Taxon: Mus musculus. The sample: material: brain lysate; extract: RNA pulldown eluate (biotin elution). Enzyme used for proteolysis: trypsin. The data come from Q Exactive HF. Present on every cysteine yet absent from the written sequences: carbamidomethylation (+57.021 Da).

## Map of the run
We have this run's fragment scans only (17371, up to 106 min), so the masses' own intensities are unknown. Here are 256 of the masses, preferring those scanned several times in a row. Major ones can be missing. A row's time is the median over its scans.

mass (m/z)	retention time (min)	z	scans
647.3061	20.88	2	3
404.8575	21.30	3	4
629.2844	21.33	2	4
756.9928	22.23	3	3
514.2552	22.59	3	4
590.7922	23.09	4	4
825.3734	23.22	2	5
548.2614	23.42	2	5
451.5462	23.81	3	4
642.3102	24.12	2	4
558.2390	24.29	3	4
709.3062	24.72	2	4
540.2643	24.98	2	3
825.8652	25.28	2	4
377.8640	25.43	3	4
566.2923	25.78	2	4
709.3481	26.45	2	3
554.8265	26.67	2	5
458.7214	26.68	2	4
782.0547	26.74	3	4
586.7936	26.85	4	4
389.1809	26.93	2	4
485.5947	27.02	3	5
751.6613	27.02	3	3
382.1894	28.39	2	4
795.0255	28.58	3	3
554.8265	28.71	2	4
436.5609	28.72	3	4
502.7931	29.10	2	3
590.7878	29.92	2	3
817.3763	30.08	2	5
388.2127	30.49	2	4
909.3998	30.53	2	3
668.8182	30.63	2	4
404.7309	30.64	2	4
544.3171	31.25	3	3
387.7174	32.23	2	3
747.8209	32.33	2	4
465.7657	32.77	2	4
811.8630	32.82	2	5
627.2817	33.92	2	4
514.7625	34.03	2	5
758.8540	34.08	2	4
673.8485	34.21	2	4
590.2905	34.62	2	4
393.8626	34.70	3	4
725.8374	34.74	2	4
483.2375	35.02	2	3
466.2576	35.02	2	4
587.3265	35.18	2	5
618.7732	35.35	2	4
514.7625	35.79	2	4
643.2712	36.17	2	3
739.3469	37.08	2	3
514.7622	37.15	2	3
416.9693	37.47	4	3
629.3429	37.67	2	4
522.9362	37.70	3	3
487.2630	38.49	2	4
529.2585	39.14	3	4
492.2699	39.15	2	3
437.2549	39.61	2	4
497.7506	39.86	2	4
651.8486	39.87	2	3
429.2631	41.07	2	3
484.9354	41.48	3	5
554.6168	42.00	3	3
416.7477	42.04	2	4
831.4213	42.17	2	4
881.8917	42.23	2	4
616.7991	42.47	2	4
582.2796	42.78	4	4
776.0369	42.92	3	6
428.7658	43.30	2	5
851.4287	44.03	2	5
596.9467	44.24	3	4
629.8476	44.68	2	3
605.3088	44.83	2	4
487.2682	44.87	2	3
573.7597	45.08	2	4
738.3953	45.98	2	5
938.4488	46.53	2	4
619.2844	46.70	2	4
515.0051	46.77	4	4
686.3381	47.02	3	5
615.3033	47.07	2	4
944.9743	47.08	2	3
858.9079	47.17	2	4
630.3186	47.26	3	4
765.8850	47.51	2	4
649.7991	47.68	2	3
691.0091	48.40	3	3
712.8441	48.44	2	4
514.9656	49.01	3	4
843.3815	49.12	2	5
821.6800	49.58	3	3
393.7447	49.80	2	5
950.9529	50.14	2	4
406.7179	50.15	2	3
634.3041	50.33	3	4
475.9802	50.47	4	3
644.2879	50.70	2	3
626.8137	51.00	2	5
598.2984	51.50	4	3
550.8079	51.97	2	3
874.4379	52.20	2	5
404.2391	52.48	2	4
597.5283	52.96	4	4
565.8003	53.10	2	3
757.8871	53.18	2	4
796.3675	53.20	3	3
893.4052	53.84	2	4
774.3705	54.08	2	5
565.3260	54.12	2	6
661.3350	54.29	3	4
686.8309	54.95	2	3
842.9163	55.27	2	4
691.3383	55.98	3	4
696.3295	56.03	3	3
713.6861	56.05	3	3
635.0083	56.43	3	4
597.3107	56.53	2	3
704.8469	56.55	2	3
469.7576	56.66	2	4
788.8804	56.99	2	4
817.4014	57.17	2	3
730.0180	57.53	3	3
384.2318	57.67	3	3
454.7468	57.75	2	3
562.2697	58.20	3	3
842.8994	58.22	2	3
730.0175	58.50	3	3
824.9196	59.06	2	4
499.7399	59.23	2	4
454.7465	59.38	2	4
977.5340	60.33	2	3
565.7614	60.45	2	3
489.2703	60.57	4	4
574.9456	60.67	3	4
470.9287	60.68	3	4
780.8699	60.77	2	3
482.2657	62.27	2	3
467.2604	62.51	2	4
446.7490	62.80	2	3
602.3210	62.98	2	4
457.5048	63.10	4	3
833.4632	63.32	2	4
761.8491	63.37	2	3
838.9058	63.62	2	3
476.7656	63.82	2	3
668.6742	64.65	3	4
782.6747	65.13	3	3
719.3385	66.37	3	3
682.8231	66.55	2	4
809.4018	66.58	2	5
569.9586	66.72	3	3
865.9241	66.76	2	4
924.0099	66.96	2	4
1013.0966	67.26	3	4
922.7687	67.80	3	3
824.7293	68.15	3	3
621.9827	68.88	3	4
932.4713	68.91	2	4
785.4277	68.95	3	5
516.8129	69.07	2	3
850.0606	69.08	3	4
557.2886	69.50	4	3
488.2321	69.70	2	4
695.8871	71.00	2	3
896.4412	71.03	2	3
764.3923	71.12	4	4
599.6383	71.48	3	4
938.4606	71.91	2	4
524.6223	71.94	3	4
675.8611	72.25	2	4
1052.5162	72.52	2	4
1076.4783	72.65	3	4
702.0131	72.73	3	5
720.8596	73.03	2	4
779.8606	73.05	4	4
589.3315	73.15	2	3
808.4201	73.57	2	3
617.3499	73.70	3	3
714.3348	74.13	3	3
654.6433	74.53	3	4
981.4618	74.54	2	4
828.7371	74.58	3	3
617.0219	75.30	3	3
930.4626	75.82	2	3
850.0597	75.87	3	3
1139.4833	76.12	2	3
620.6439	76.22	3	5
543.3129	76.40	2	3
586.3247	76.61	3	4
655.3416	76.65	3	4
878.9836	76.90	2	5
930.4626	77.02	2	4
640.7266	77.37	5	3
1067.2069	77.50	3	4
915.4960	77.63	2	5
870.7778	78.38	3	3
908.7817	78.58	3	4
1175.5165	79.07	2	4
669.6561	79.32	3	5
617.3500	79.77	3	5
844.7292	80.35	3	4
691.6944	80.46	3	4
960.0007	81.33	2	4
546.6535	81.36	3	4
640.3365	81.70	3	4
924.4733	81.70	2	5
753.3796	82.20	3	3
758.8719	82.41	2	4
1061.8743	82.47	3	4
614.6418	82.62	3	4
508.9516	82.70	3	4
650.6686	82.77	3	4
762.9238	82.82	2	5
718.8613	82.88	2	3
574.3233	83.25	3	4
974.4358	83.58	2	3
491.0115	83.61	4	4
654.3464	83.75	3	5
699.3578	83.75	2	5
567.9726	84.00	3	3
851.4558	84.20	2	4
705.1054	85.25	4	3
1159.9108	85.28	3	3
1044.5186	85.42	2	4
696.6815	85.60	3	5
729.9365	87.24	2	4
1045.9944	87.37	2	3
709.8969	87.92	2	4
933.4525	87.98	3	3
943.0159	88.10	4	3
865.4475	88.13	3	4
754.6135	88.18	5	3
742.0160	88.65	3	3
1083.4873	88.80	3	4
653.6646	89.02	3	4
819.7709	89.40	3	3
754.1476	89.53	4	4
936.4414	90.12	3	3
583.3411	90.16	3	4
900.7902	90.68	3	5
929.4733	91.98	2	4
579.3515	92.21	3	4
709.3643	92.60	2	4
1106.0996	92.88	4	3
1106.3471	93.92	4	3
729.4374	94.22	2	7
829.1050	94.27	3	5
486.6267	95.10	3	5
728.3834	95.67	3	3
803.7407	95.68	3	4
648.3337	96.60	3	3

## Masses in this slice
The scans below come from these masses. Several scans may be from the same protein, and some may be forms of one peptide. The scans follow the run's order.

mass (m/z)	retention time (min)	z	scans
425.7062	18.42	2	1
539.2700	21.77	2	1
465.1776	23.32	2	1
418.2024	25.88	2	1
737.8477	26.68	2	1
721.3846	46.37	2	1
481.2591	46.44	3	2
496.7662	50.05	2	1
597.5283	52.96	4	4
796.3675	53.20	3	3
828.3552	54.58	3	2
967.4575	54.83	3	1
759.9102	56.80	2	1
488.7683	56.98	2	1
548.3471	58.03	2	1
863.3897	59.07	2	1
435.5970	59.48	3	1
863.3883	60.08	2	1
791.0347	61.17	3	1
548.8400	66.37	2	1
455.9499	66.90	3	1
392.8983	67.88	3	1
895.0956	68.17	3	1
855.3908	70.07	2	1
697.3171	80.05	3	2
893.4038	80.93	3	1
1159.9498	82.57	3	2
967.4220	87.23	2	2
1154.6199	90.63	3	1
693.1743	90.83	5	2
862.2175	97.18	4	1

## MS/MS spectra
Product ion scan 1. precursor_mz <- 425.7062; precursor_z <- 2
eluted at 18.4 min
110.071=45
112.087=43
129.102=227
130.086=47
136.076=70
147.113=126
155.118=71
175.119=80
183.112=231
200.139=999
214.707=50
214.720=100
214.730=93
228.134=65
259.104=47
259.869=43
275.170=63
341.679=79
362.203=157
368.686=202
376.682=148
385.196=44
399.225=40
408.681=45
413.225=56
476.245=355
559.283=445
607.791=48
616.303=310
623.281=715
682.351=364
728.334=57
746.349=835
Likeliest peptide: NLM(+15.99)NSGAK
ID confidence: 99%
What each peak is:
129.102,y1-H2O
130.086,y1-NH3
147.113,y1
200.139,a2
228.134,b2
259.104,internal-NSG
275.170,y3
362.203,y4
368.686,y7 2+
476.245,y5
559.283,y6-CH4SO
623.281,y6

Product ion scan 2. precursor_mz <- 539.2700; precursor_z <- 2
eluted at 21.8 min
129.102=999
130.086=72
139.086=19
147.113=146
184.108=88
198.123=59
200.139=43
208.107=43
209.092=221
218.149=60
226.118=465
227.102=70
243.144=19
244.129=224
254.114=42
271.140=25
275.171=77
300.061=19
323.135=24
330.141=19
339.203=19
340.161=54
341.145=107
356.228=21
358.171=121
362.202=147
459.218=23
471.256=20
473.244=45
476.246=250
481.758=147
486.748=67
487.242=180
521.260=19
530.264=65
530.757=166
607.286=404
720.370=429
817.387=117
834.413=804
Compared with scan 1, the neutral mass is about 227.13 Da heavier. Recurring here: scan 1's y1, y3, y4 and y5.
Likeliest peptide: DKNLMNSGAK
ID confidence: 99%
What each peak is:
129.102,y1-H2O
130.086,y1-NH3
147.113,y1
200.139,y2-H2O
218.149,y2
226.118,b2-H2O
227.102,b2-NH3
243.144,internal-KN
244.129,b2
275.171,y3
330.141,internal-NSGA
340.161,b3-H2O
341.145,b3-NH3
356.228,internal-KNL
358.171,b3
362.202,y4
459.218,y5-NH3
471.256,b4
473.244,y9-NH3 2+
476.246,y5
481.758,y9 2+
530.264,precursor-H2O 2+
530.757,precursor-NH3 2+
607.286,y6
720.370,y7
817.387,y8-NH3
834.413,y8

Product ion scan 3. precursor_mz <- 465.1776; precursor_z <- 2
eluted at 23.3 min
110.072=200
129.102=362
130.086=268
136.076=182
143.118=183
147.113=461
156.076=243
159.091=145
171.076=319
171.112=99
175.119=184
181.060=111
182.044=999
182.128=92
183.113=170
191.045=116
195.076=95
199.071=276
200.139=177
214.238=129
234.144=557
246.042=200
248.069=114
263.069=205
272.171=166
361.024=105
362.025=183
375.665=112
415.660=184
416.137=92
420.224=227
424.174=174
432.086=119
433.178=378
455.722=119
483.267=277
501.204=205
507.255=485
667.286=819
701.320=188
Likeliest peptide: DM(+15.99)CSWSK
ID confidence: 99%
What each peak is:
129.102,y1-H2O
130.086,y1-NH3
147.113,y1
159.091,immonium W
199.071,b2-CH4SO
234.144,y2
263.069,b2
420.224,y3
433.178,precursor-CH4SO 2+
507.255,y4
667.286,y5

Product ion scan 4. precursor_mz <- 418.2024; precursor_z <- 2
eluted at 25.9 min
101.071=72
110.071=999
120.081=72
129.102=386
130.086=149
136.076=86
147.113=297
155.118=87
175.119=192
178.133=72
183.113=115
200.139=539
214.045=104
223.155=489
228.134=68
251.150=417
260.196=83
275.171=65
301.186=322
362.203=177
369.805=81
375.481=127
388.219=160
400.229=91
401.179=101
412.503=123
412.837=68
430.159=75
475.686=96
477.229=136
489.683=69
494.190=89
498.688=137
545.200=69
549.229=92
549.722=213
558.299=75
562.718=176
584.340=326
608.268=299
Compared with scan 1, this peptide measures about 15.01 Da lighter. Shared peaks include scan 1's b2, y1, y3 and y4. Shifted by that mass: scan 1's y6 to 608.268.
Likeliest peptide: NLMN(+0.98)SGAK
ID confidence: 99%
What each peak is:
129.102,y1-H2O
130.086,y1-NH3
147.113,y1
200.139,a2
228.134,b2
275.171,y3
362.203,y4
477.229,y5
608.268,y6

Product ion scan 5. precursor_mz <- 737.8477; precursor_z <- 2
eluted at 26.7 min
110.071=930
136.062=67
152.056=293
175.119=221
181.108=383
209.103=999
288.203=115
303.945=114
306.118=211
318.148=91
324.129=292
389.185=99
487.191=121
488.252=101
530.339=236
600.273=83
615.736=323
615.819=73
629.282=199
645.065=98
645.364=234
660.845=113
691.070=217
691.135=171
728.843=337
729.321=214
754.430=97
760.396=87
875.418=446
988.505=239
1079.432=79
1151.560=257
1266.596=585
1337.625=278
Likeliest peptide: HADYLN(+0.98)DDQKVR
ID confidence: 99%
What each peak is:
110.071,immonium H
175.119,y1
181.108,a2
209.103,b2
306.118,b3-H2O
324.129,b3
487.191,b4
530.339,y4
600.273,b5
645.364,y5
728.843,precursor-H2O 2+
760.396,y6
875.418,y7
988.505,y8
1151.560,y9
1266.596,y10
1337.625,y11

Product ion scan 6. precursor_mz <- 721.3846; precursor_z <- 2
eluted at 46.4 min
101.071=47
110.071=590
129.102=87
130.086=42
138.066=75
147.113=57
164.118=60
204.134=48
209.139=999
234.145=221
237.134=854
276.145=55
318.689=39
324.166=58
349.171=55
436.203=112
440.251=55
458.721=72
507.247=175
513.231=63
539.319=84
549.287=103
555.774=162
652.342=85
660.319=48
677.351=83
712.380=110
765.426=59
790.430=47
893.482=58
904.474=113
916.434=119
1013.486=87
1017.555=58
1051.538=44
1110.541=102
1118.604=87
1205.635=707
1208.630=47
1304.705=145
Likeliest peptide: HVSTLNIQLSDSK
ID confidence: 99%
What each peak is:
101.071,immonium Q
110.071,immonium H
129.102,y1-H2O
130.086,y1-NH3
147.113,y1
209.139,a2
234.145,y2
237.134,b2
324.166,b3
349.171,y3
436.203,y4
549.287,y5
652.342,b6
660.319,y6-NH3
677.351,y6
712.380,precursor-H2O 2+
765.426,b7
790.430,y7
893.482,b8
904.474,y8
1017.555,y9
1118.604,y10
1205.635,y11
1208.630,b11
1304.705,y12
Likely interfering peptide: VPSALAPASQEPPPAASAEADGK (3+), giving y2 204.134, b6 539.319, y10 916.434, y11 1013.486, b11 1051.538, y12 1110.541

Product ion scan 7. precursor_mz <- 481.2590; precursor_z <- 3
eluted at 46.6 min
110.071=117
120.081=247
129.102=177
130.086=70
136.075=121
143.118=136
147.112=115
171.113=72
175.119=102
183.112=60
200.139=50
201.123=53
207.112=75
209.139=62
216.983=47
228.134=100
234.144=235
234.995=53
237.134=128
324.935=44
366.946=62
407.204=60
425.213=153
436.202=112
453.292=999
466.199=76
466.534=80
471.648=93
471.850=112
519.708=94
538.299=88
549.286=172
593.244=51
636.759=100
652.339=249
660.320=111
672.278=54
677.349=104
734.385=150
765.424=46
The same neutral mass as scan 6, in a different charge state and at about the same time. Shared peaks include scan 6's b2, b6, b7, y1, y2, y4, y5 and y6.
Likeliest peptide: HVSTLNIQLSDSK
ID confidence: 99%
What each peak is:
110.071,immonium H
129.102,y1-H2O
130.086,y1-NH3
147.112,y1
209.139,a2
234.144,y2
237.134,b2
407.204,b4-H2O
425.213,b4
436.202,y4
538.299,b5
549.286,y5
652.339,b6
660.320,y6-NH3
677.349,y6
765.424,b7

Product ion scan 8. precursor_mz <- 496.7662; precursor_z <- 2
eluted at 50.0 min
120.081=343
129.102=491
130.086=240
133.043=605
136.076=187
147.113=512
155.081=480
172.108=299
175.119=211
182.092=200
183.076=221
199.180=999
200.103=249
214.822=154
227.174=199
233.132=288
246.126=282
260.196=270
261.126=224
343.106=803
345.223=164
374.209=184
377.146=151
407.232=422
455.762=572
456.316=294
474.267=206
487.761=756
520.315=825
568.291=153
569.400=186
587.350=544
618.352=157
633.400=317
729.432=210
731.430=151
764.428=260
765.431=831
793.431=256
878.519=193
Likeliest peptide: QACILM(+15.99)IK
ID confidence: 99%
What each peak is:
129.102,y1-H2O
130.086,y1-NH3
133.043,immonium C(cam)
147.113,y1
172.108,a2
182.092,b2-H2O
183.076,b2-NH3
200.103,b2
260.196,y2
343.106,b3-NH3
374.209,internal-ILM(+15.99)
407.232,y3
456.316,y4-CH4SO
487.761,precursor-H2O 2+
520.315,y4
568.291,b5-H2O
569.400,y5-CH4SO
633.400,y5
729.432,y6-CH4SO
793.431,y6

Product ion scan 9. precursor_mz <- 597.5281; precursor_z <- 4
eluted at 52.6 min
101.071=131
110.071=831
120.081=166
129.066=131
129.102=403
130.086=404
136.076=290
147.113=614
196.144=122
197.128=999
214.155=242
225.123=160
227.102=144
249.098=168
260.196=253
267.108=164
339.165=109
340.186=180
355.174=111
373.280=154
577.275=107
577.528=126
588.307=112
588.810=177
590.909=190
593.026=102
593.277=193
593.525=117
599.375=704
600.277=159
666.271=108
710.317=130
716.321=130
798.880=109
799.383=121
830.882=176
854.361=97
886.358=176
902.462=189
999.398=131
Likeliest peptide: QLNSFHSVM(+15.99)CQHGMDPELIK
ID confidence: 85%
What each peak is:
101.071,a1
110.071,immonium H
120.081,immonium F
129.102,y1-H2O
130.086,y1-NH3
147.113,y1
214.155,a2
225.123,b2-NH3
227.102,internal-PE
260.196,y2
339.165,b3-NH3
340.186,internal-PEL
355.174,b6-H2O 2+
373.280,y3
593.026,precursor-H2O 4+
593.277,precursor-NH3 4+
593.525,precursor-NH3 4+ isotope
599.375,y5
666.271,b11-NH3 2+
710.317,b6-NH3
798.880,y14-CH4SO 2+
799.383,y14-CH4SO 2+ isotope
830.882,y14 2+
886.358,b15-NH3 2+
902.462,y8
999.398,b17-NH3 2+

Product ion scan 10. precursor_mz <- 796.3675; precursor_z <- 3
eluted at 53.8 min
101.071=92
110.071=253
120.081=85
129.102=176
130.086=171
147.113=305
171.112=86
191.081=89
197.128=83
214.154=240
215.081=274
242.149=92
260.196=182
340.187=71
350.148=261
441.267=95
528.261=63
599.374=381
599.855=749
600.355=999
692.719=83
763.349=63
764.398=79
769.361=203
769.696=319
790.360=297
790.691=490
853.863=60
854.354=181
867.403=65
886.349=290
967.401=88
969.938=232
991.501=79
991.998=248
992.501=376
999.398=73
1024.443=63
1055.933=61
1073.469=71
Same neutral mass as scan 9, at another charge. A modification may sit on another residue here, which would move the fragments between the two sites. Shared peaks include scan 9's y1, y2 and y5.
Likeliest peptide: QLNSFHSVMCQHGM(+15.99)DPELIK
ID confidence: 80%
Alternative assignments: QLNSFHSVM(+15.99)CQHGMDPELIK (10%)
Positional isomers that this scan does not fully resolve.
What each peak is for the leading candidate:
101.071,a1
110.071,immonium H
120.081,immonium F
129.102,y1-H2O
130.086,y1-NH3
147.113,y1
214.154,a2
242.149,b2
260.196,y2
340.187,internal-PEL
528.261,y9 2+
599.374,y5
790.360,precursor-H2O 3+
790.691,precursor-NH3 3+
886.349,b15-NH3 2+
999.398,b17-NH3 2+
1055.933,b18-NH3 2+
1073.469,y18 2+

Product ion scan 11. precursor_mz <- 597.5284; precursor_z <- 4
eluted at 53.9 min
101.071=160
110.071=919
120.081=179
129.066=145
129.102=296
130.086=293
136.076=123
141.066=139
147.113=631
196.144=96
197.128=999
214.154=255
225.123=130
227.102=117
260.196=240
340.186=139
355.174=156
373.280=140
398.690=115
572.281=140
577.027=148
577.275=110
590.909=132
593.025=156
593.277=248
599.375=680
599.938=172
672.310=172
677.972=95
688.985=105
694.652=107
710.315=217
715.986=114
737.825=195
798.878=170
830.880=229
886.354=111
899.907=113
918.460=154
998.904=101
The same precursor as scan 9. A modification may sit on another residue here, which would move the fragments between the two sites. The peaks in common include scan 9's y1, y2, y3, y5 and y14 2+.
Likeliest peptide: QLNSFHSVMCQHGM(+15.99)DPELIK
ID confidence: 98%
What each peak is:
101.071,a1
110.071,immonium H
120.081,immonium F
129.102,y1-H2O
130.086,y1-NH3
147.113,y1
214.154,a2
225.123,b2-NH3
227.102,internal-PE
260.196,y2
340.186,internal-PEL
355.174,b6-H2O 2+
373.280,y3
398.690,b7-H2O 2+
572.281,b5-H2O
593.025,precursor-H2O 4+
593.277,precursor-NH3 4+
599.375,y5
599.938,y15 3+
672.310,y11 2+
677.972,y17 3+
710.315,b6-NH3
715.986,y18 3+
737.825,y12 2+
798.878,y14-CH4SO 2+
830.880,y14 2+
886.354,b15-NH3 2+
918.460,y8
998.904,b17-H2O 2+

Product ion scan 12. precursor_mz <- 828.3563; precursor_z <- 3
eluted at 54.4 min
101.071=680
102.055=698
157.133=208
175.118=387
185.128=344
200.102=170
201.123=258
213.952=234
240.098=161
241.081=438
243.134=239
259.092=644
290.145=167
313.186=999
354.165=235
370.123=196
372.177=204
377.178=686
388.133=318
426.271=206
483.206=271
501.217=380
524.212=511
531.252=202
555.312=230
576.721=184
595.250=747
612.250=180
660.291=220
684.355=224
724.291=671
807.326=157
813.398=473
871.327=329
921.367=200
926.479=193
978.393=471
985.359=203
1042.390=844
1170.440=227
Likeliest peptide: IAQLEEELEEEQGNM(+15.99)EAM(+15.99)SDR
ID confidence: 99%
What each peak is:
101.071,immonium Q
102.055,immonium E
157.133,a2
175.118,y1
185.128,b2
200.102,internal-AQ
241.081,internal-EE-H2O
243.134,internal-LE
259.092,internal-EE
290.145,y2
313.186,b3
354.165,internal-LEE-H2O
370.123,internal-EEE-H2O
372.177,internal-LEE
377.178,y3
388.133,internal-EEE
426.271,b4
501.217,internal-LEEE
524.212,y4
531.252,y5-CH4SO
555.312,b5
576.721,y10-H2O 2+
595.250,y5
660.291,y6-CH4SO
684.355,b6
724.291,y6
807.326,y7-CH4SO
813.398,b7
871.327,y7
921.367,y8-CH4SO
926.479,b8
978.393,y9-CH4SO
1042.390,y9
1170.440,y10

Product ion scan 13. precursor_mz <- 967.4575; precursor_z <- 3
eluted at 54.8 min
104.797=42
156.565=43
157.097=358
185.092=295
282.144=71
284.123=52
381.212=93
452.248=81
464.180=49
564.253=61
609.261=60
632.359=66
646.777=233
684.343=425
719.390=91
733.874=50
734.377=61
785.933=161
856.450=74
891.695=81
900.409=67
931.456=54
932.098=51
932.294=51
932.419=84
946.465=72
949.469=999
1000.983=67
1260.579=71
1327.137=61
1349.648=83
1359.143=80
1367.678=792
Likeliest peptide: SPPVAM(+15.99)ETASTGM(+15.99)AAVPDALDHSPSSTLK
ID confidence: 90%
What each peak is:
157.097,a2
185.092,b2
282.144,b3
284.123,internal-PDA
381.212,b4
452.248,b5
632.359,y6
684.343,y13 2+
719.390,y7
733.874,y14 2+
734.377,y14 2+ isotope
856.450,y8
900.409,b9
1000.983,y20 2+
1260.579,y25 2+
1367.678,y13

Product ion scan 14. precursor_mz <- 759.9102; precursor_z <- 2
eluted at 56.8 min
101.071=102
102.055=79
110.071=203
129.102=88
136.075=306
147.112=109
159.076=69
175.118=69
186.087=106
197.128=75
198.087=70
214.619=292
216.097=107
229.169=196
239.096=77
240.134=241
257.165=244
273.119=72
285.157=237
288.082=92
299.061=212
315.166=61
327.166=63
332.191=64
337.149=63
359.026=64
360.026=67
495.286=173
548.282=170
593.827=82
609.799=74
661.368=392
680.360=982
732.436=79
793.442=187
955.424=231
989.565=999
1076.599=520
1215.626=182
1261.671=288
Likeliest peptide: ASVGQSPVLPSTTFK
ID confidence: 99%
What each peak is:
101.071,immonium Q
129.102,y1-H2O
147.112,y1
159.076,b2
186.087,internal-GQ
197.128,internal-PV
198.087,internal-QS-H2O
216.097,internal-QS
240.134,b3-H2O
273.119,internal-GQS
285.157,internal-VGQ
315.166,b4
495.286,y9 2+
593.827,y11-H2O 2+
680.360,y6
793.442,y7
989.565,y9
1076.599,y10
1261.671,y12

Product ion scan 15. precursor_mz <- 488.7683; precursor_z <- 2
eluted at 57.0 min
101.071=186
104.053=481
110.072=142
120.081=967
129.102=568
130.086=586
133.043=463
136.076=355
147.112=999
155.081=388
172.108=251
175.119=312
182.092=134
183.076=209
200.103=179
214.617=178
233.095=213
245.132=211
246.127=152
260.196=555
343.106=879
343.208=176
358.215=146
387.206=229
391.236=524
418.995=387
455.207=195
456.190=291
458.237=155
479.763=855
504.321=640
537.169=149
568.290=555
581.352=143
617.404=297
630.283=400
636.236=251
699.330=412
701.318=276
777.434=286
Relative to scan 8, this peptide measures about 16.00 Da lighter. The peaks in common include scan 8's b2, y1 and y2. Moved by the same mass: that scan's y3 to 391.236, y4 to 504.321, y5 to 617.404, y6 to 777.434.
Likeliest peptide: QACILMIK
ID confidence: 99%
What each peak is:
101.071,a1
104.053,immonium M
129.102,y1-H2O
130.086,y1-NH3
133.043,immonium C(cam)
147.112,y1
172.108,a2
182.092,b2-H2O
183.076,b2-NH3
200.103,b2
245.132,internal-LM
260.196,y2
343.106,b3-NH3
358.215,internal-ILM
387.206,internal-CIL
391.236,y3
455.207,b4-H2O
456.190,b4-NH3
479.763,precursor-H2O 2+
504.321,y4
568.290,b5-H2O
617.404,y5
699.330,b6-H2O
777.434,y6

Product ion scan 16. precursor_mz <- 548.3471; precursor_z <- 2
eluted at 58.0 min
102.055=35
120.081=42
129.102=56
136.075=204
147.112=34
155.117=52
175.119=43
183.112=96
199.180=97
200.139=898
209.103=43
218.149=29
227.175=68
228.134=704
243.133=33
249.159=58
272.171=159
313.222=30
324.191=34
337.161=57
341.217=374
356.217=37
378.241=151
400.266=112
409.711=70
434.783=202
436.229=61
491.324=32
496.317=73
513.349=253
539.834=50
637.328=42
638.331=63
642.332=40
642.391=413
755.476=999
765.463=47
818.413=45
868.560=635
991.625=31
Likeliest peptide: NLILELKPR
ID confidence: 99%
What each peak is:
102.055,immonium E
175.119,y1
199.180,internal-LI-CO
200.139,a2
227.175,internal-LI
228.134,b2
243.133,internal-LE
272.171,y2
313.222,a3
324.191,b3-NH3
341.217,b3
356.217,internal-ILE
378.241,y6 2+
400.266,y3
434.783,y7 2+
491.324,y8 2+
513.349,y4
539.834,precursor-NH3 2+
642.391,y5
755.476,y6
868.560,y7

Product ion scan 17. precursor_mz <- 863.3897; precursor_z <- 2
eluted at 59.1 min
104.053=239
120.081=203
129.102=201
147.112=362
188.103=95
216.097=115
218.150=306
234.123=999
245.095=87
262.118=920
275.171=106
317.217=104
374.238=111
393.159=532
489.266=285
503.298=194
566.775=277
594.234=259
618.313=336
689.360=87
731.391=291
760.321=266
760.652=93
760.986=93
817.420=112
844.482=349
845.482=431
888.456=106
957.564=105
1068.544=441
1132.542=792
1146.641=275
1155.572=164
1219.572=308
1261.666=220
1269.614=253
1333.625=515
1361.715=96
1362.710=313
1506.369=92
Likeliest peptide: NFMNSPM(+15.99)AQADWVAK
ID confidence: 99%
What each peak is:
104.053,immonium M
120.081,immonium F
129.102,y1-H2O
147.112,y1
218.150,y2
234.123,a2
245.095,b2-NH3
262.118,b2
317.217,y3
393.159,b3
503.298,y4
566.775,y10 2+
594.234,b5
689.360,y6
817.420,y7
888.456,y8
1068.544,y10-CH4SO
1132.542,y10
1155.572,y11-CH4SO
1219.572,y11
1269.614,y12-CH4SO
1333.625,y12
Likely interfering peptide: NTM(+15.99)TDSTILLEDVQK (2+), giving b2 216.097, y2 275.171, y3 374.238, y4 489.266, y6 731.391, y7 844.482, y8 957.564, y12 1361.715

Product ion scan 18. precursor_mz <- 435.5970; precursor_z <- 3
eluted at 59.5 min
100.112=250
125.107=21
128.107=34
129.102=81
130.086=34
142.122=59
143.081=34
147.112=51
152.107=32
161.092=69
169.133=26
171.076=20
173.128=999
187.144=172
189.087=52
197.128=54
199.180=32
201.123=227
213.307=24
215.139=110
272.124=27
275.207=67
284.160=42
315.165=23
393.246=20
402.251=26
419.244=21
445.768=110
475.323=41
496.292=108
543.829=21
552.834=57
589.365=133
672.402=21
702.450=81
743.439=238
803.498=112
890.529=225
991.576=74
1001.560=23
Likeliest peptide: SLLTSTINSIKK
ID confidence: 99%
What each peak is:
129.102,y1-H2O
130.086,y1-NH3
147.112,y1
161.092,internal-TS-CO
171.076,internal-TS-H2O
173.128,a2
187.144,internal-LT-CO
189.087,internal-TS
197.128,internal-LT-H2O
201.123,b2
215.139,internal-LT
275.207,y2
315.165,internal-INS
393.246,y7-H2O 2+
402.251,y7 2+
445.768,y8 2+
475.323,y4
496.292,y9 2+
543.829,y10-H2O 2+
552.834,y10 2+
589.365,y5
702.450,y6
803.498,y7
890.529,y8
991.576,y9

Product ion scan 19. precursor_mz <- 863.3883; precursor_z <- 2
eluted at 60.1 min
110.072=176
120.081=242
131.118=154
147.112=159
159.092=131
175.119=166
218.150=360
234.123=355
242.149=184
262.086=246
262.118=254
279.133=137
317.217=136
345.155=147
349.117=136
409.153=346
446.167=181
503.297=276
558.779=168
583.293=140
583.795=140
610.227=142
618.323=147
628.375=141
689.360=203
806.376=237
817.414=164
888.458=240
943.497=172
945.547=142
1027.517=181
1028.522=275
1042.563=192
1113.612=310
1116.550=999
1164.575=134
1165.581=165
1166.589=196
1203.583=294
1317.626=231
Same precursor as scan 17. A modification may sit on another residue here, which would move the fragments between the two sites. Shared peaks include scan 17's b2, y1, y2, y3, y4, y6, y7 and y8.
Likeliest peptide: NFM(+15.99)NSPMAQADWVAK
ID confidence: 99%
What each peak is:
120.081,immonium F
147.112,y1
159.092,immonium W
218.150,y2
234.123,a2
262.086,internal-M(+15.99)N
262.118,b2
317.217,y3
345.155,b3-CH4SO
349.117,internal-M(+15.99)NS
409.153,b3
446.167,internal-M(+15.99)NSP
503.297,y4
558.779,y10 2+
610.227,b5
618.323,y5
689.360,y6
817.414,y7
888.458,y8
1116.550,y10
1203.583,y11
1317.626,y12

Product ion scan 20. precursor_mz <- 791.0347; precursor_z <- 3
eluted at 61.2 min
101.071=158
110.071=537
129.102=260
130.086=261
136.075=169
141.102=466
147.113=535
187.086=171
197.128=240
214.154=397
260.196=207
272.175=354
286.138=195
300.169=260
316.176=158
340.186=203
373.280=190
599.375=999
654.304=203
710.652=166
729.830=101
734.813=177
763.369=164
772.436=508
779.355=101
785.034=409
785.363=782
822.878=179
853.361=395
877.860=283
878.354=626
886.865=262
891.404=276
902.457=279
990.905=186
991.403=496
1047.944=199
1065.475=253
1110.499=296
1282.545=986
Compared with scan 9, the neutral mass is about 16.00 Da lighter. The peaks in common include that scan's y1, y2, y3, y5 and y8. Moved by the same mass, divided by the ion's charge: that scan's y14 2+ to 822.878.
Likeliest peptide: QLNSFHSVMCQHGMDPELIK
ID confidence: 99%
What each peak is:
101.071,a1
110.071,immonium H
129.102,y1-H2O
130.086,y1-NH3
147.113,y1
214.154,a2
260.196,y2
340.186,internal-PEL
373.280,y3
599.375,y5
710.652,y18 3+
729.830,y12 2+
779.355,y13 2+
785.034,precursor-H2O 3+
785.363,precursor-NH3 3+
822.878,y14 2+
877.860,b15-H2O 2+
878.354,b15-NH3 2+
886.865,b15 2+
891.404,y15 2+
902.457,y8
990.905,b17-H2O 2+
991.403,b17-NH3 2+
1047.944,b18-NH3 2+
1065.475,y18 2+

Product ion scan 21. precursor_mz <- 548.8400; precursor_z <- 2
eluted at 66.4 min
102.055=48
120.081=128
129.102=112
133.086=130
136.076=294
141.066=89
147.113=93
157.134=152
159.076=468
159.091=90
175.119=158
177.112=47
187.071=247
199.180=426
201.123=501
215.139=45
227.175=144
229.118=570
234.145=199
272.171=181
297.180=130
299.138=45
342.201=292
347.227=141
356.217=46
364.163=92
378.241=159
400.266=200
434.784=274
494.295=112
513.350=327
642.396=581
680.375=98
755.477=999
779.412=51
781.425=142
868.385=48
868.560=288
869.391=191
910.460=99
Compared with scan 16, the neutral mass is about 0.99 Da heavier. The peaks in common include that scan's y2, y3, y4, y5, y6, y6 2+, y7 and y7 2+. Moved by the same mass: that scan's b2 to 229.118, b3 to 342.201.
Likeliest peptide: N(+0.98)LILELKPR
ID confidence: 98%
What each peak is:
102.055,immonium E
175.119,y1
199.180,internal-LI-CO
201.123,a2
227.175,internal-LI
229.118,b2
272.171,y2
342.201,b3
356.217,internal-ILE
378.241,y6 2+
400.266,y3
434.784,y7 2+
513.350,y4
642.396,y5
755.477,y6
868.560,y7

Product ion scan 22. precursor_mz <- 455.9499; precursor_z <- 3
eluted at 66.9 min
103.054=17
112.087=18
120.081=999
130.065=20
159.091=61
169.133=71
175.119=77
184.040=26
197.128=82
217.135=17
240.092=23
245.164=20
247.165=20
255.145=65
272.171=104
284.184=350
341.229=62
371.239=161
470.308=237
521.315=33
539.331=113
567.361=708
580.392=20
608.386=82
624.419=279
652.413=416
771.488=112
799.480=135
Likeliest peptide: ALRPTIFPVVPR
ID confidence: 99%
What each peak is:
112.087,immonium R-NH3
120.081,immonium F
169.133,internal-PV-CO
175.119,y1
197.128,internal-PV
255.145,y2-NH3
272.171,y2
284.184,y5 2+
341.229,b3
371.239,y3
470.308,y4
521.315,b5-H2O
539.331,b5
567.361,y5
624.419,a6
652.413,b6
771.488,a7
799.480,b7

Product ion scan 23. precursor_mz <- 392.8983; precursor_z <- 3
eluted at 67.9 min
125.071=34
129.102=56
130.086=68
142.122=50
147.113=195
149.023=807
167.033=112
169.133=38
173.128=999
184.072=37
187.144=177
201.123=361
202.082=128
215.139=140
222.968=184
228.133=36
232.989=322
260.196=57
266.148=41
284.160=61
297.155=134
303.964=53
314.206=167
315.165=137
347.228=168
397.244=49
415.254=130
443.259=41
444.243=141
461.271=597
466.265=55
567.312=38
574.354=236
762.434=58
Relative to scan 18, this peptide measures about 128.10 Da lighter. The peaks in common include scan 18's b2 and y1. Moved by the same mass: that scan's y4 to 347.228 (y3 here), y5 to 461.271 (y4 here), y6 to 574.354 (y5 here), y8 to 762.434 (y7 here).
Likeliest peptide: SLLTSTINSIK
ID confidence: 99%
What each peak is:
129.102,y1-H2O
130.086,y1-NH3
147.113,y1
173.128,a2
184.072,internal-NS-H2O
187.144,internal-LT-CO
201.123,b2
202.082,internal-NS
215.139,internal-LT
228.133,internal-IN
260.196,y2
297.155,internal-INS-H2O
314.206,b3
315.165,internal-INS
347.228,y3
397.244,b4-H2O
415.254,b4
443.259,y4-H2O
444.243,y4-NH3
461.271,y4
574.354,y5
762.434,y7

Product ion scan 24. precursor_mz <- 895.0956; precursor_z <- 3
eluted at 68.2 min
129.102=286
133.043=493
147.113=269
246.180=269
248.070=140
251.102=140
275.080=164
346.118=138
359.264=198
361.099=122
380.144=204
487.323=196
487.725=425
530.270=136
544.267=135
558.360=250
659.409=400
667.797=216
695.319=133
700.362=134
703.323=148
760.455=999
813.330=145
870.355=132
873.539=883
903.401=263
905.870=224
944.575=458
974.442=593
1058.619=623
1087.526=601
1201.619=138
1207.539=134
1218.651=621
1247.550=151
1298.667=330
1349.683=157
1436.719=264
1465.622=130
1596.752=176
Likeliest peptide: KKTDDDAEAICSMCNALTTAQIVK
ID confidence: 99%
What each peak is:
129.102,b2 2+
133.043,immonium C(cam)
147.113,y1
246.180,y2
248.070,internal-CS
275.080,internal-CN
346.118,internal-CNA
359.264,y3
487.323,y4
487.725,b9 2+
544.267,b10 2+
558.360,y5
659.409,y6
667.797,b12 2+
703.323,b6
760.455,y7
813.330,b14 2+
870.355,b15 2+
873.539,y8
903.401,b8
905.870,b16 2+
944.575,y9
974.442,b9
1058.619,y10
1087.526,b10
1201.619,y11-NH3
1218.651,y11
1247.550,b11
1349.683,y12
1436.719,y13
1465.622,b13
1596.752,y14

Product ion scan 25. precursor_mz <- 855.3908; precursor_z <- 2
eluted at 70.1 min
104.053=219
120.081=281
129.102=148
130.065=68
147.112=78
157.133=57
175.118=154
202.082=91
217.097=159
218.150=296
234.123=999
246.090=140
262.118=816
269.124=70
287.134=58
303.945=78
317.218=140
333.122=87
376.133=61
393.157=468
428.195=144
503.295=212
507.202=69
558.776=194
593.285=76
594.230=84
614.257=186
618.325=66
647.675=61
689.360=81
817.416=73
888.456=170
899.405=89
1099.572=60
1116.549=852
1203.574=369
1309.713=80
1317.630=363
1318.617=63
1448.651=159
Against scan 19, this peptide measures about 15.99 Da lighter. Shared peaks include scan 19's y5, y6, y7, y8, y10, y10 2+, y11 and y12. Shifted by that mass: that scan's b3 to 393.157, b5 to 594.230.
Likeliest peptide: NFMNSPMAQADWVAK
ID confidence: 99%
What each peak is:
104.053,immonium M
120.081,immonium F
129.102,y1-H2O
147.112,y1
202.082,internal-NS
218.150,y2
234.123,a2
246.090,internal-MN
262.118,b2
317.218,y3
333.122,internal-MNS
376.133,b3-NH3
393.157,b3
428.195,internal-PMAQ
503.295,y4
507.202,b4
558.776,y10 2+
593.285,y11-H2O 2+
594.230,b5
614.257,internal-PMAQAD
618.325,y5
689.360,y6
817.416,y7
888.456,y8
1116.549,y10
1203.574,y11
1317.630,y12
1448.651,y13

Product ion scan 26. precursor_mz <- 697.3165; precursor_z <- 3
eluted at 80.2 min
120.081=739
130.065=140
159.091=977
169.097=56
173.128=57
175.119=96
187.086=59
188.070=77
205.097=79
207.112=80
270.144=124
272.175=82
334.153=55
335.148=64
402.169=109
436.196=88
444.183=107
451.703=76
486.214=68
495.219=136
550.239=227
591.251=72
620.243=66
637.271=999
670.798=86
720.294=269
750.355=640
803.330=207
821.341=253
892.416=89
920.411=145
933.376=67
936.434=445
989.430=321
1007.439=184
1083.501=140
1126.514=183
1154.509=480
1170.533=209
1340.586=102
Likeliest peptide: RGDDFETVSFWLSNTCR
ID confidence: 99%
What each peak is:
120.081,immonium F
159.091,immonium W
175.119,y1
334.153,internal-FW
335.148,y2
402.169,b7-H2O 2+
436.196,y3
444.183,b4
451.703,b8-H2O 2+
495.219,b9-H2O 2+
550.239,y4
591.251,b5
620.243,y5-NH3
637.271,y5
670.798,b11 2+
720.294,b6
750.355,y6
803.330,b7-H2O
821.341,b7
892.416,a8
920.411,b8
936.434,y7
989.430,b9-H2O
1007.439,b9
1083.501,y8
1126.514,a10
1154.509,b10
1170.533,y9
1340.586,b11

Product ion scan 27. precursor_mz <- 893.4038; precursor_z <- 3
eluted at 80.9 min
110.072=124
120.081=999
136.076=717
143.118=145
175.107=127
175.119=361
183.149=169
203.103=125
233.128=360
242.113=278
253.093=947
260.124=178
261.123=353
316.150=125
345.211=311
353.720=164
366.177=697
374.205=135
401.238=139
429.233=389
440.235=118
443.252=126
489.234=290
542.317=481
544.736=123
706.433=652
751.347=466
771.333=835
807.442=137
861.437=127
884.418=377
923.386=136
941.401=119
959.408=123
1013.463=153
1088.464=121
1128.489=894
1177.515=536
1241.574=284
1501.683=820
Likeliest peptide: DHLFEESTFAPYIDELSDEQHR
ID confidence: 99%
What each peak is:
110.072,immonium H
120.081,immonium F
136.076,immonium Y
175.119,y1
233.128,internal-PY-CO
253.093,b2
261.123,internal-PY
316.150,internal-LSD
366.177,b3
374.205,internal-PYI
440.235,y3
489.234,internal-PYID
544.736,b9-H2O 2+
751.347,y12 2+
771.333,b6
884.418,y7
941.401,b8-H2O
959.408,b8
1013.463,y8
1088.464,b9-H2O
1128.489,y9
1177.515,b10
1241.574,y10
1501.683,y12

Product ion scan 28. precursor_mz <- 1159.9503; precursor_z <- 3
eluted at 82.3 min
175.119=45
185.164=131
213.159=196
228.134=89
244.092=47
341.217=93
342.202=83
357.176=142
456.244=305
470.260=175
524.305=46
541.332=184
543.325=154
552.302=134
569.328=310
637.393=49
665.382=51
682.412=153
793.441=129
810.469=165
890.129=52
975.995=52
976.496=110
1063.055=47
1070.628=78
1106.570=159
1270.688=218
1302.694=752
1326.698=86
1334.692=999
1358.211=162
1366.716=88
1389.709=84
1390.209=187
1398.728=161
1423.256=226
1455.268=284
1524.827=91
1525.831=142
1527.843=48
Likeliest peptide: VLENILQPM(+15.99)IVSGM(+15.99)LEHETIQGVSGVKPTGLR
ID confidence: 90%
What each peak is:
175.119,y1
185.164,a2
213.159,b2
228.134,internal-NI
244.092,internal-EN
341.217,internal-NIL
342.202,b3
357.176,internal-LEN
456.244,b4
470.260,internal-LENI
541.332,a5
543.325,y5
552.302,b5-NH3
569.328,b5
665.382,b6-NH3
682.412,b6
793.441,b7-NH3
810.469,b7
1063.055,y20 2+
1070.628,y11
1106.570,y21 2+
1302.694,y25-CH4SO 2+
1334.692,y25 2+
1366.716,y26-CH4SO 2+
1389.709,y26-H2O 2+
1390.209,y26-NH3 2+
1398.728,y26 2+
1423.256,y27-CH4SO 2+
1455.268,y27 2+
1524.827,y15-NH3
1525.831,y15-NH3 isotope

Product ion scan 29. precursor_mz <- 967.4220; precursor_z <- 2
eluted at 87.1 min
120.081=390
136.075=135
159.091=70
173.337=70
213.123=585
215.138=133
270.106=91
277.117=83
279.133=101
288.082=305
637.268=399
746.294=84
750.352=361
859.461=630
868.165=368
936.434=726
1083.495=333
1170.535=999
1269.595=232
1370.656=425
Against scan 26, this peptide measures about 156.10 Da lighter. The peaks in common include scan 26's y5, y6, y7, y8 and y9. Shifted by that mass: that scan's b4 to 288.082 (b3 here).
Likeliest peptide: GDDFETVSFWLSNTCR
ID confidence: 99%
What each peak is:
120.081,immonium F
159.091,immonium W
277.117,internal-FE
288.082,b3
637.268,y5
746.294,b7-H2O
750.352,y6
936.434,y7
1083.495,y8
1170.535,y9
1269.595,y10
1370.656,y11

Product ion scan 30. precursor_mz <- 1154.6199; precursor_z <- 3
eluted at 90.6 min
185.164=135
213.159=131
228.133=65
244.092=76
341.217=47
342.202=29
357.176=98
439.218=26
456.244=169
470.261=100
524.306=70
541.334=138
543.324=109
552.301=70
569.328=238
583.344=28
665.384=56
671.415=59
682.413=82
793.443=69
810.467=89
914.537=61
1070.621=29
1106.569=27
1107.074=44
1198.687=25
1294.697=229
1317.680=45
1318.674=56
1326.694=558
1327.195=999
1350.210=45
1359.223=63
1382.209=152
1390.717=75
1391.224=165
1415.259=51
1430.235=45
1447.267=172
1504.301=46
Compared with scan 28, the neutral mass is about 15.99 Da lighter. Recurring here: that scan's b3, b4, b5, b6, b7, y5, y11 and y21 2+. Moved by the same mass, divided by the ion's charge: that scan's y25 2+ to 1326.694, y26 2+ to 1390.717, y27 2+ to 1447.267.
Likeliest peptide: VLENILQPMIVSGM(+15.99)LEHETIQGVSGVKPTGLR
ID confidence: 85%
Alternative assignments: VLENILQPM(+15.99)IVSGMLEHETIQGVSGVKPTGLR (5%)
Positional isomers that this scan does not fully resolve.
What each peak is for the leading candidate:
185.164,a2
213.159,b2
228.133,internal-NI
244.092,internal-EN
341.217,internal-NIL
342.202,b3
357.176,internal-LEN
439.218,b4-NH3
456.244,b4
470.261,internal-LENI
541.334,a5
543.324,y5
552.301,b5-NH3
569.328,b5
665.384,b6-NH3
671.415,y6
682.413,b6
793.443,b7-NH3
810.467,b7
914.537,y9
1070.621,y11
1106.569,y21 2+
1107.074,y21 2+ isotope
1198.687,y12
1294.697,y25-CH4SO 2+
1317.680,y25-H2O 2+
1326.694,y25 2+
1327.195,y25 2+ isotope
1382.209,y26-NH3 2+
1390.717,y26 2+
1391.224,y26 2+ isotope
1415.259,y27-CH4SO 2+
1447.267,y27 2+

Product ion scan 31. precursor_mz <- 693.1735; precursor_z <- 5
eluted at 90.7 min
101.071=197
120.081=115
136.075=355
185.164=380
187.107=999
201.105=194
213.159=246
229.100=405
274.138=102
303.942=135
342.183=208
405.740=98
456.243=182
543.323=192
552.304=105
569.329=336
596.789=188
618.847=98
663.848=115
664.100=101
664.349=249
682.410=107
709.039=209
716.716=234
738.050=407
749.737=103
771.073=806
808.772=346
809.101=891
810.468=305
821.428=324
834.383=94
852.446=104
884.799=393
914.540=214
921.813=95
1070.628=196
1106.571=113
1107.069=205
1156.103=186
Same neutral mass as scan 30, at another charge and at about the same time. The peaks in common include that scan's b4, b5, b6, b7, y5, y9, y11 and y21 2+.
Likeliest peptide: VLENILQPMIVSGM(+15.99)LEHETIQGVSGVKPTGLR
ID confidence: 90%
What each peak is:
101.071,immonium Q
185.164,a2
187.107,internal-VS
201.105,internal-PM-CO
213.159,b2
229.100,internal-PM
342.183,internal-PMI
405.740,y8-NH3 2+
456.243,b4
543.323,y5
552.304,b5-NH3
569.329,b5
682.410,b6
709.039,y20 3+
738.050,y21 3+
771.073,y22 3+
808.772,y23 3+
809.101,y23 3+ isotope
810.468,b7
852.446,y24 3+
884.799,y25 3+
914.540,y9
1070.628,y11
1106.571,y21 2+
1107.069,y21 2+ isotope
1156.103,y22 2+

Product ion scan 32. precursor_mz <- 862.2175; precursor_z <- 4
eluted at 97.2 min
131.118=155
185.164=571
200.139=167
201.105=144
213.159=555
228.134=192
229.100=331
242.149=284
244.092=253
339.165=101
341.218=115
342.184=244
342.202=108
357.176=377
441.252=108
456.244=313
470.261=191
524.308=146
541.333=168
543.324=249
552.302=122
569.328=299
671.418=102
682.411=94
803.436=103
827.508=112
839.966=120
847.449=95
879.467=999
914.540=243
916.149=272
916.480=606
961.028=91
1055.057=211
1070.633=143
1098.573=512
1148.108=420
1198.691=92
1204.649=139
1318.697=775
Compared with scan 31, the neutral mass is about 15.99 Da lighter. Shared peaks include that scan's b2, b4, b5, b6, y5, y9 and y11. Shifted by that mass, divided by the ion's charge: scan 31's y21 2+ to 1098.573, y22 2+ to 1148.108, y23 3+ to 803.436, y25 3+ to 879.467.
Likeliest peptide: VLENILQPMIVSGMLEHETIQGVSGVKPTGLR
ID confidence: 99%
What each peak is:
185.164,a2
200.139,internal-NI-CO
201.105,internal-PM-CO
213.159,b2
228.134,internal-NI
229.100,internal-PM
242.149,internal-LQ
244.092,internal-EN
339.165,internal-LEN-H2O
341.218,internal-NIL
342.184,internal-PMI
342.202,b3
357.176,internal-LEN
441.252,internal-PMIV
456.244,b4
470.261,internal-LENI
541.333,a5
543.324,y5
552.302,b5-NH3
569.328,b5
671.418,y6
682.411,b6
803.436,y23 3+
827.508,y8
839.966,y16 2+
879.467,y25 3+
914.540,y9
961.028,y18 2+
1055.057,y20 2+
1070.633,y11
1098.573,y21 2+
1148.108,y22 2+
1198.691,y12
1204.649,y23 2+
1318.697,y25 2+

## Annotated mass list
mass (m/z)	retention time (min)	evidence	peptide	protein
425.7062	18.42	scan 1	NLM(+15.99)NSGAK	Myo5a
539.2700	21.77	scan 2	DKNLMNSGAK	Myo5a
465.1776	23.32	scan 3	DM(+15.99)CSWSK	Myo5a
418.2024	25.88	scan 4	NLMN(+0.98)SGAK	Myo5a
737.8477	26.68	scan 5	HADYLN(+0.98)DDQKVR	Myo5a
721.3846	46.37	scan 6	HVSTLNIQLSDSK	Myh11
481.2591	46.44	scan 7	HVSTLNIQLSDSK	Myh11
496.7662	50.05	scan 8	QACILM(+15.99)IK	Myh11
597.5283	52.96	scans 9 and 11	QLNSFHSVMCQHGM(+15.99)DPELIK	Myo5a
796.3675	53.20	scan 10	QLNSFHSVMCQHGM(+15.99)DPELIK (site uncertain)	Myo5a
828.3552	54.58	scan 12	IAQLEEELEEEQGNM(+15.99)EAM(+15.99)SDR	Myh11
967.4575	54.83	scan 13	SPPVAM(+15.99)ETASTGM(+15.99)AAVPDALDHSPSSTLK	Rtn1
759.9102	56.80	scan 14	ASVGQSPVLPSTTFK	Rprd2
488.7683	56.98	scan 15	QACILMIK	Myh11
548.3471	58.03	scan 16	NLILELKPR	Myo5a
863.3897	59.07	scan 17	NFMNSPM(+15.99)AQADWVAK	Myh11
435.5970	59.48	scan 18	SLLTSTINSIKK	Myo5a
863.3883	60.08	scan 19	NFM(+15.99)NSPMAQADWVAK	Myh11
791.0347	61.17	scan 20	QLNSFHSVMCQHGMDPELIK	Myo5a
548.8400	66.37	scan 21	N(+0.98)LILELKPR	Myo5a
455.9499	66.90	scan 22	ALRPTIFPVVPR	Acsl6
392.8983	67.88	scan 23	SLLTSTINSIK	Myo5a
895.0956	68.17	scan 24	KKTDDDAEAICSMCNALTTAQIVK	Myo5a
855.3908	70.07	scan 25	NFMNSPMAQADWVAK	Myh11
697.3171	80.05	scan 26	RGDDFETVSFWLSNTCR	Myo5a
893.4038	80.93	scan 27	DHLFEESTFAPYIDELSDEQHR	Rtn1
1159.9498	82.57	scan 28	VLENILQPM(+15.99)IVSGM(+15.99)LEHETIQGVSGVKPTGLR	Myo5a
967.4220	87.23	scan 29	GDDFETVSFWLSNTCR	Myo5a
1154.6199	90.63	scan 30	VLENILQPMIVSGM(+15.99)LEHETIQGVSGVKPTGLR (site uncertain)	Myo5a
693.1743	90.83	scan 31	VLENILQPMIVSGM(+15.99)LEHETIQGVSGVKPTGLR	Myo5a
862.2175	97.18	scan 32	VLENILQPMIVSGMLEHETIQGVSGVKPTGLR	Myo5a

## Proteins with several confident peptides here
- Scans 1, 2, 3, 4, 5, 9, 10, 11, 16, 18, 20, 21, 23, 24, 26, 28, 29, 30, 31 and 32: 12 peptides of Unconventional myosin-Va (Myo5a, Q99104). These scans cover residues 1488-1496, 1517-1540, 1545-1561, 1614-1645, 1665-1684, 1707-1713, 1730-1739 and 1756-1779 of its 1853 residues.
- Scans 6, 7, 8, 12, 15, 17, 19 and 25: 4 peptides of Myosin-11 (Myh11, O08638). These scans cover residues 19-33, 745-752, 1365-1377 and 1738-1758 of its 1972 residues.
- Scans 13 and 27: 2 peptides of Reticulon-1 (Rtn1, Q8K0T0). These scans cover residues 70-98 and 252-273 of its 780 residues.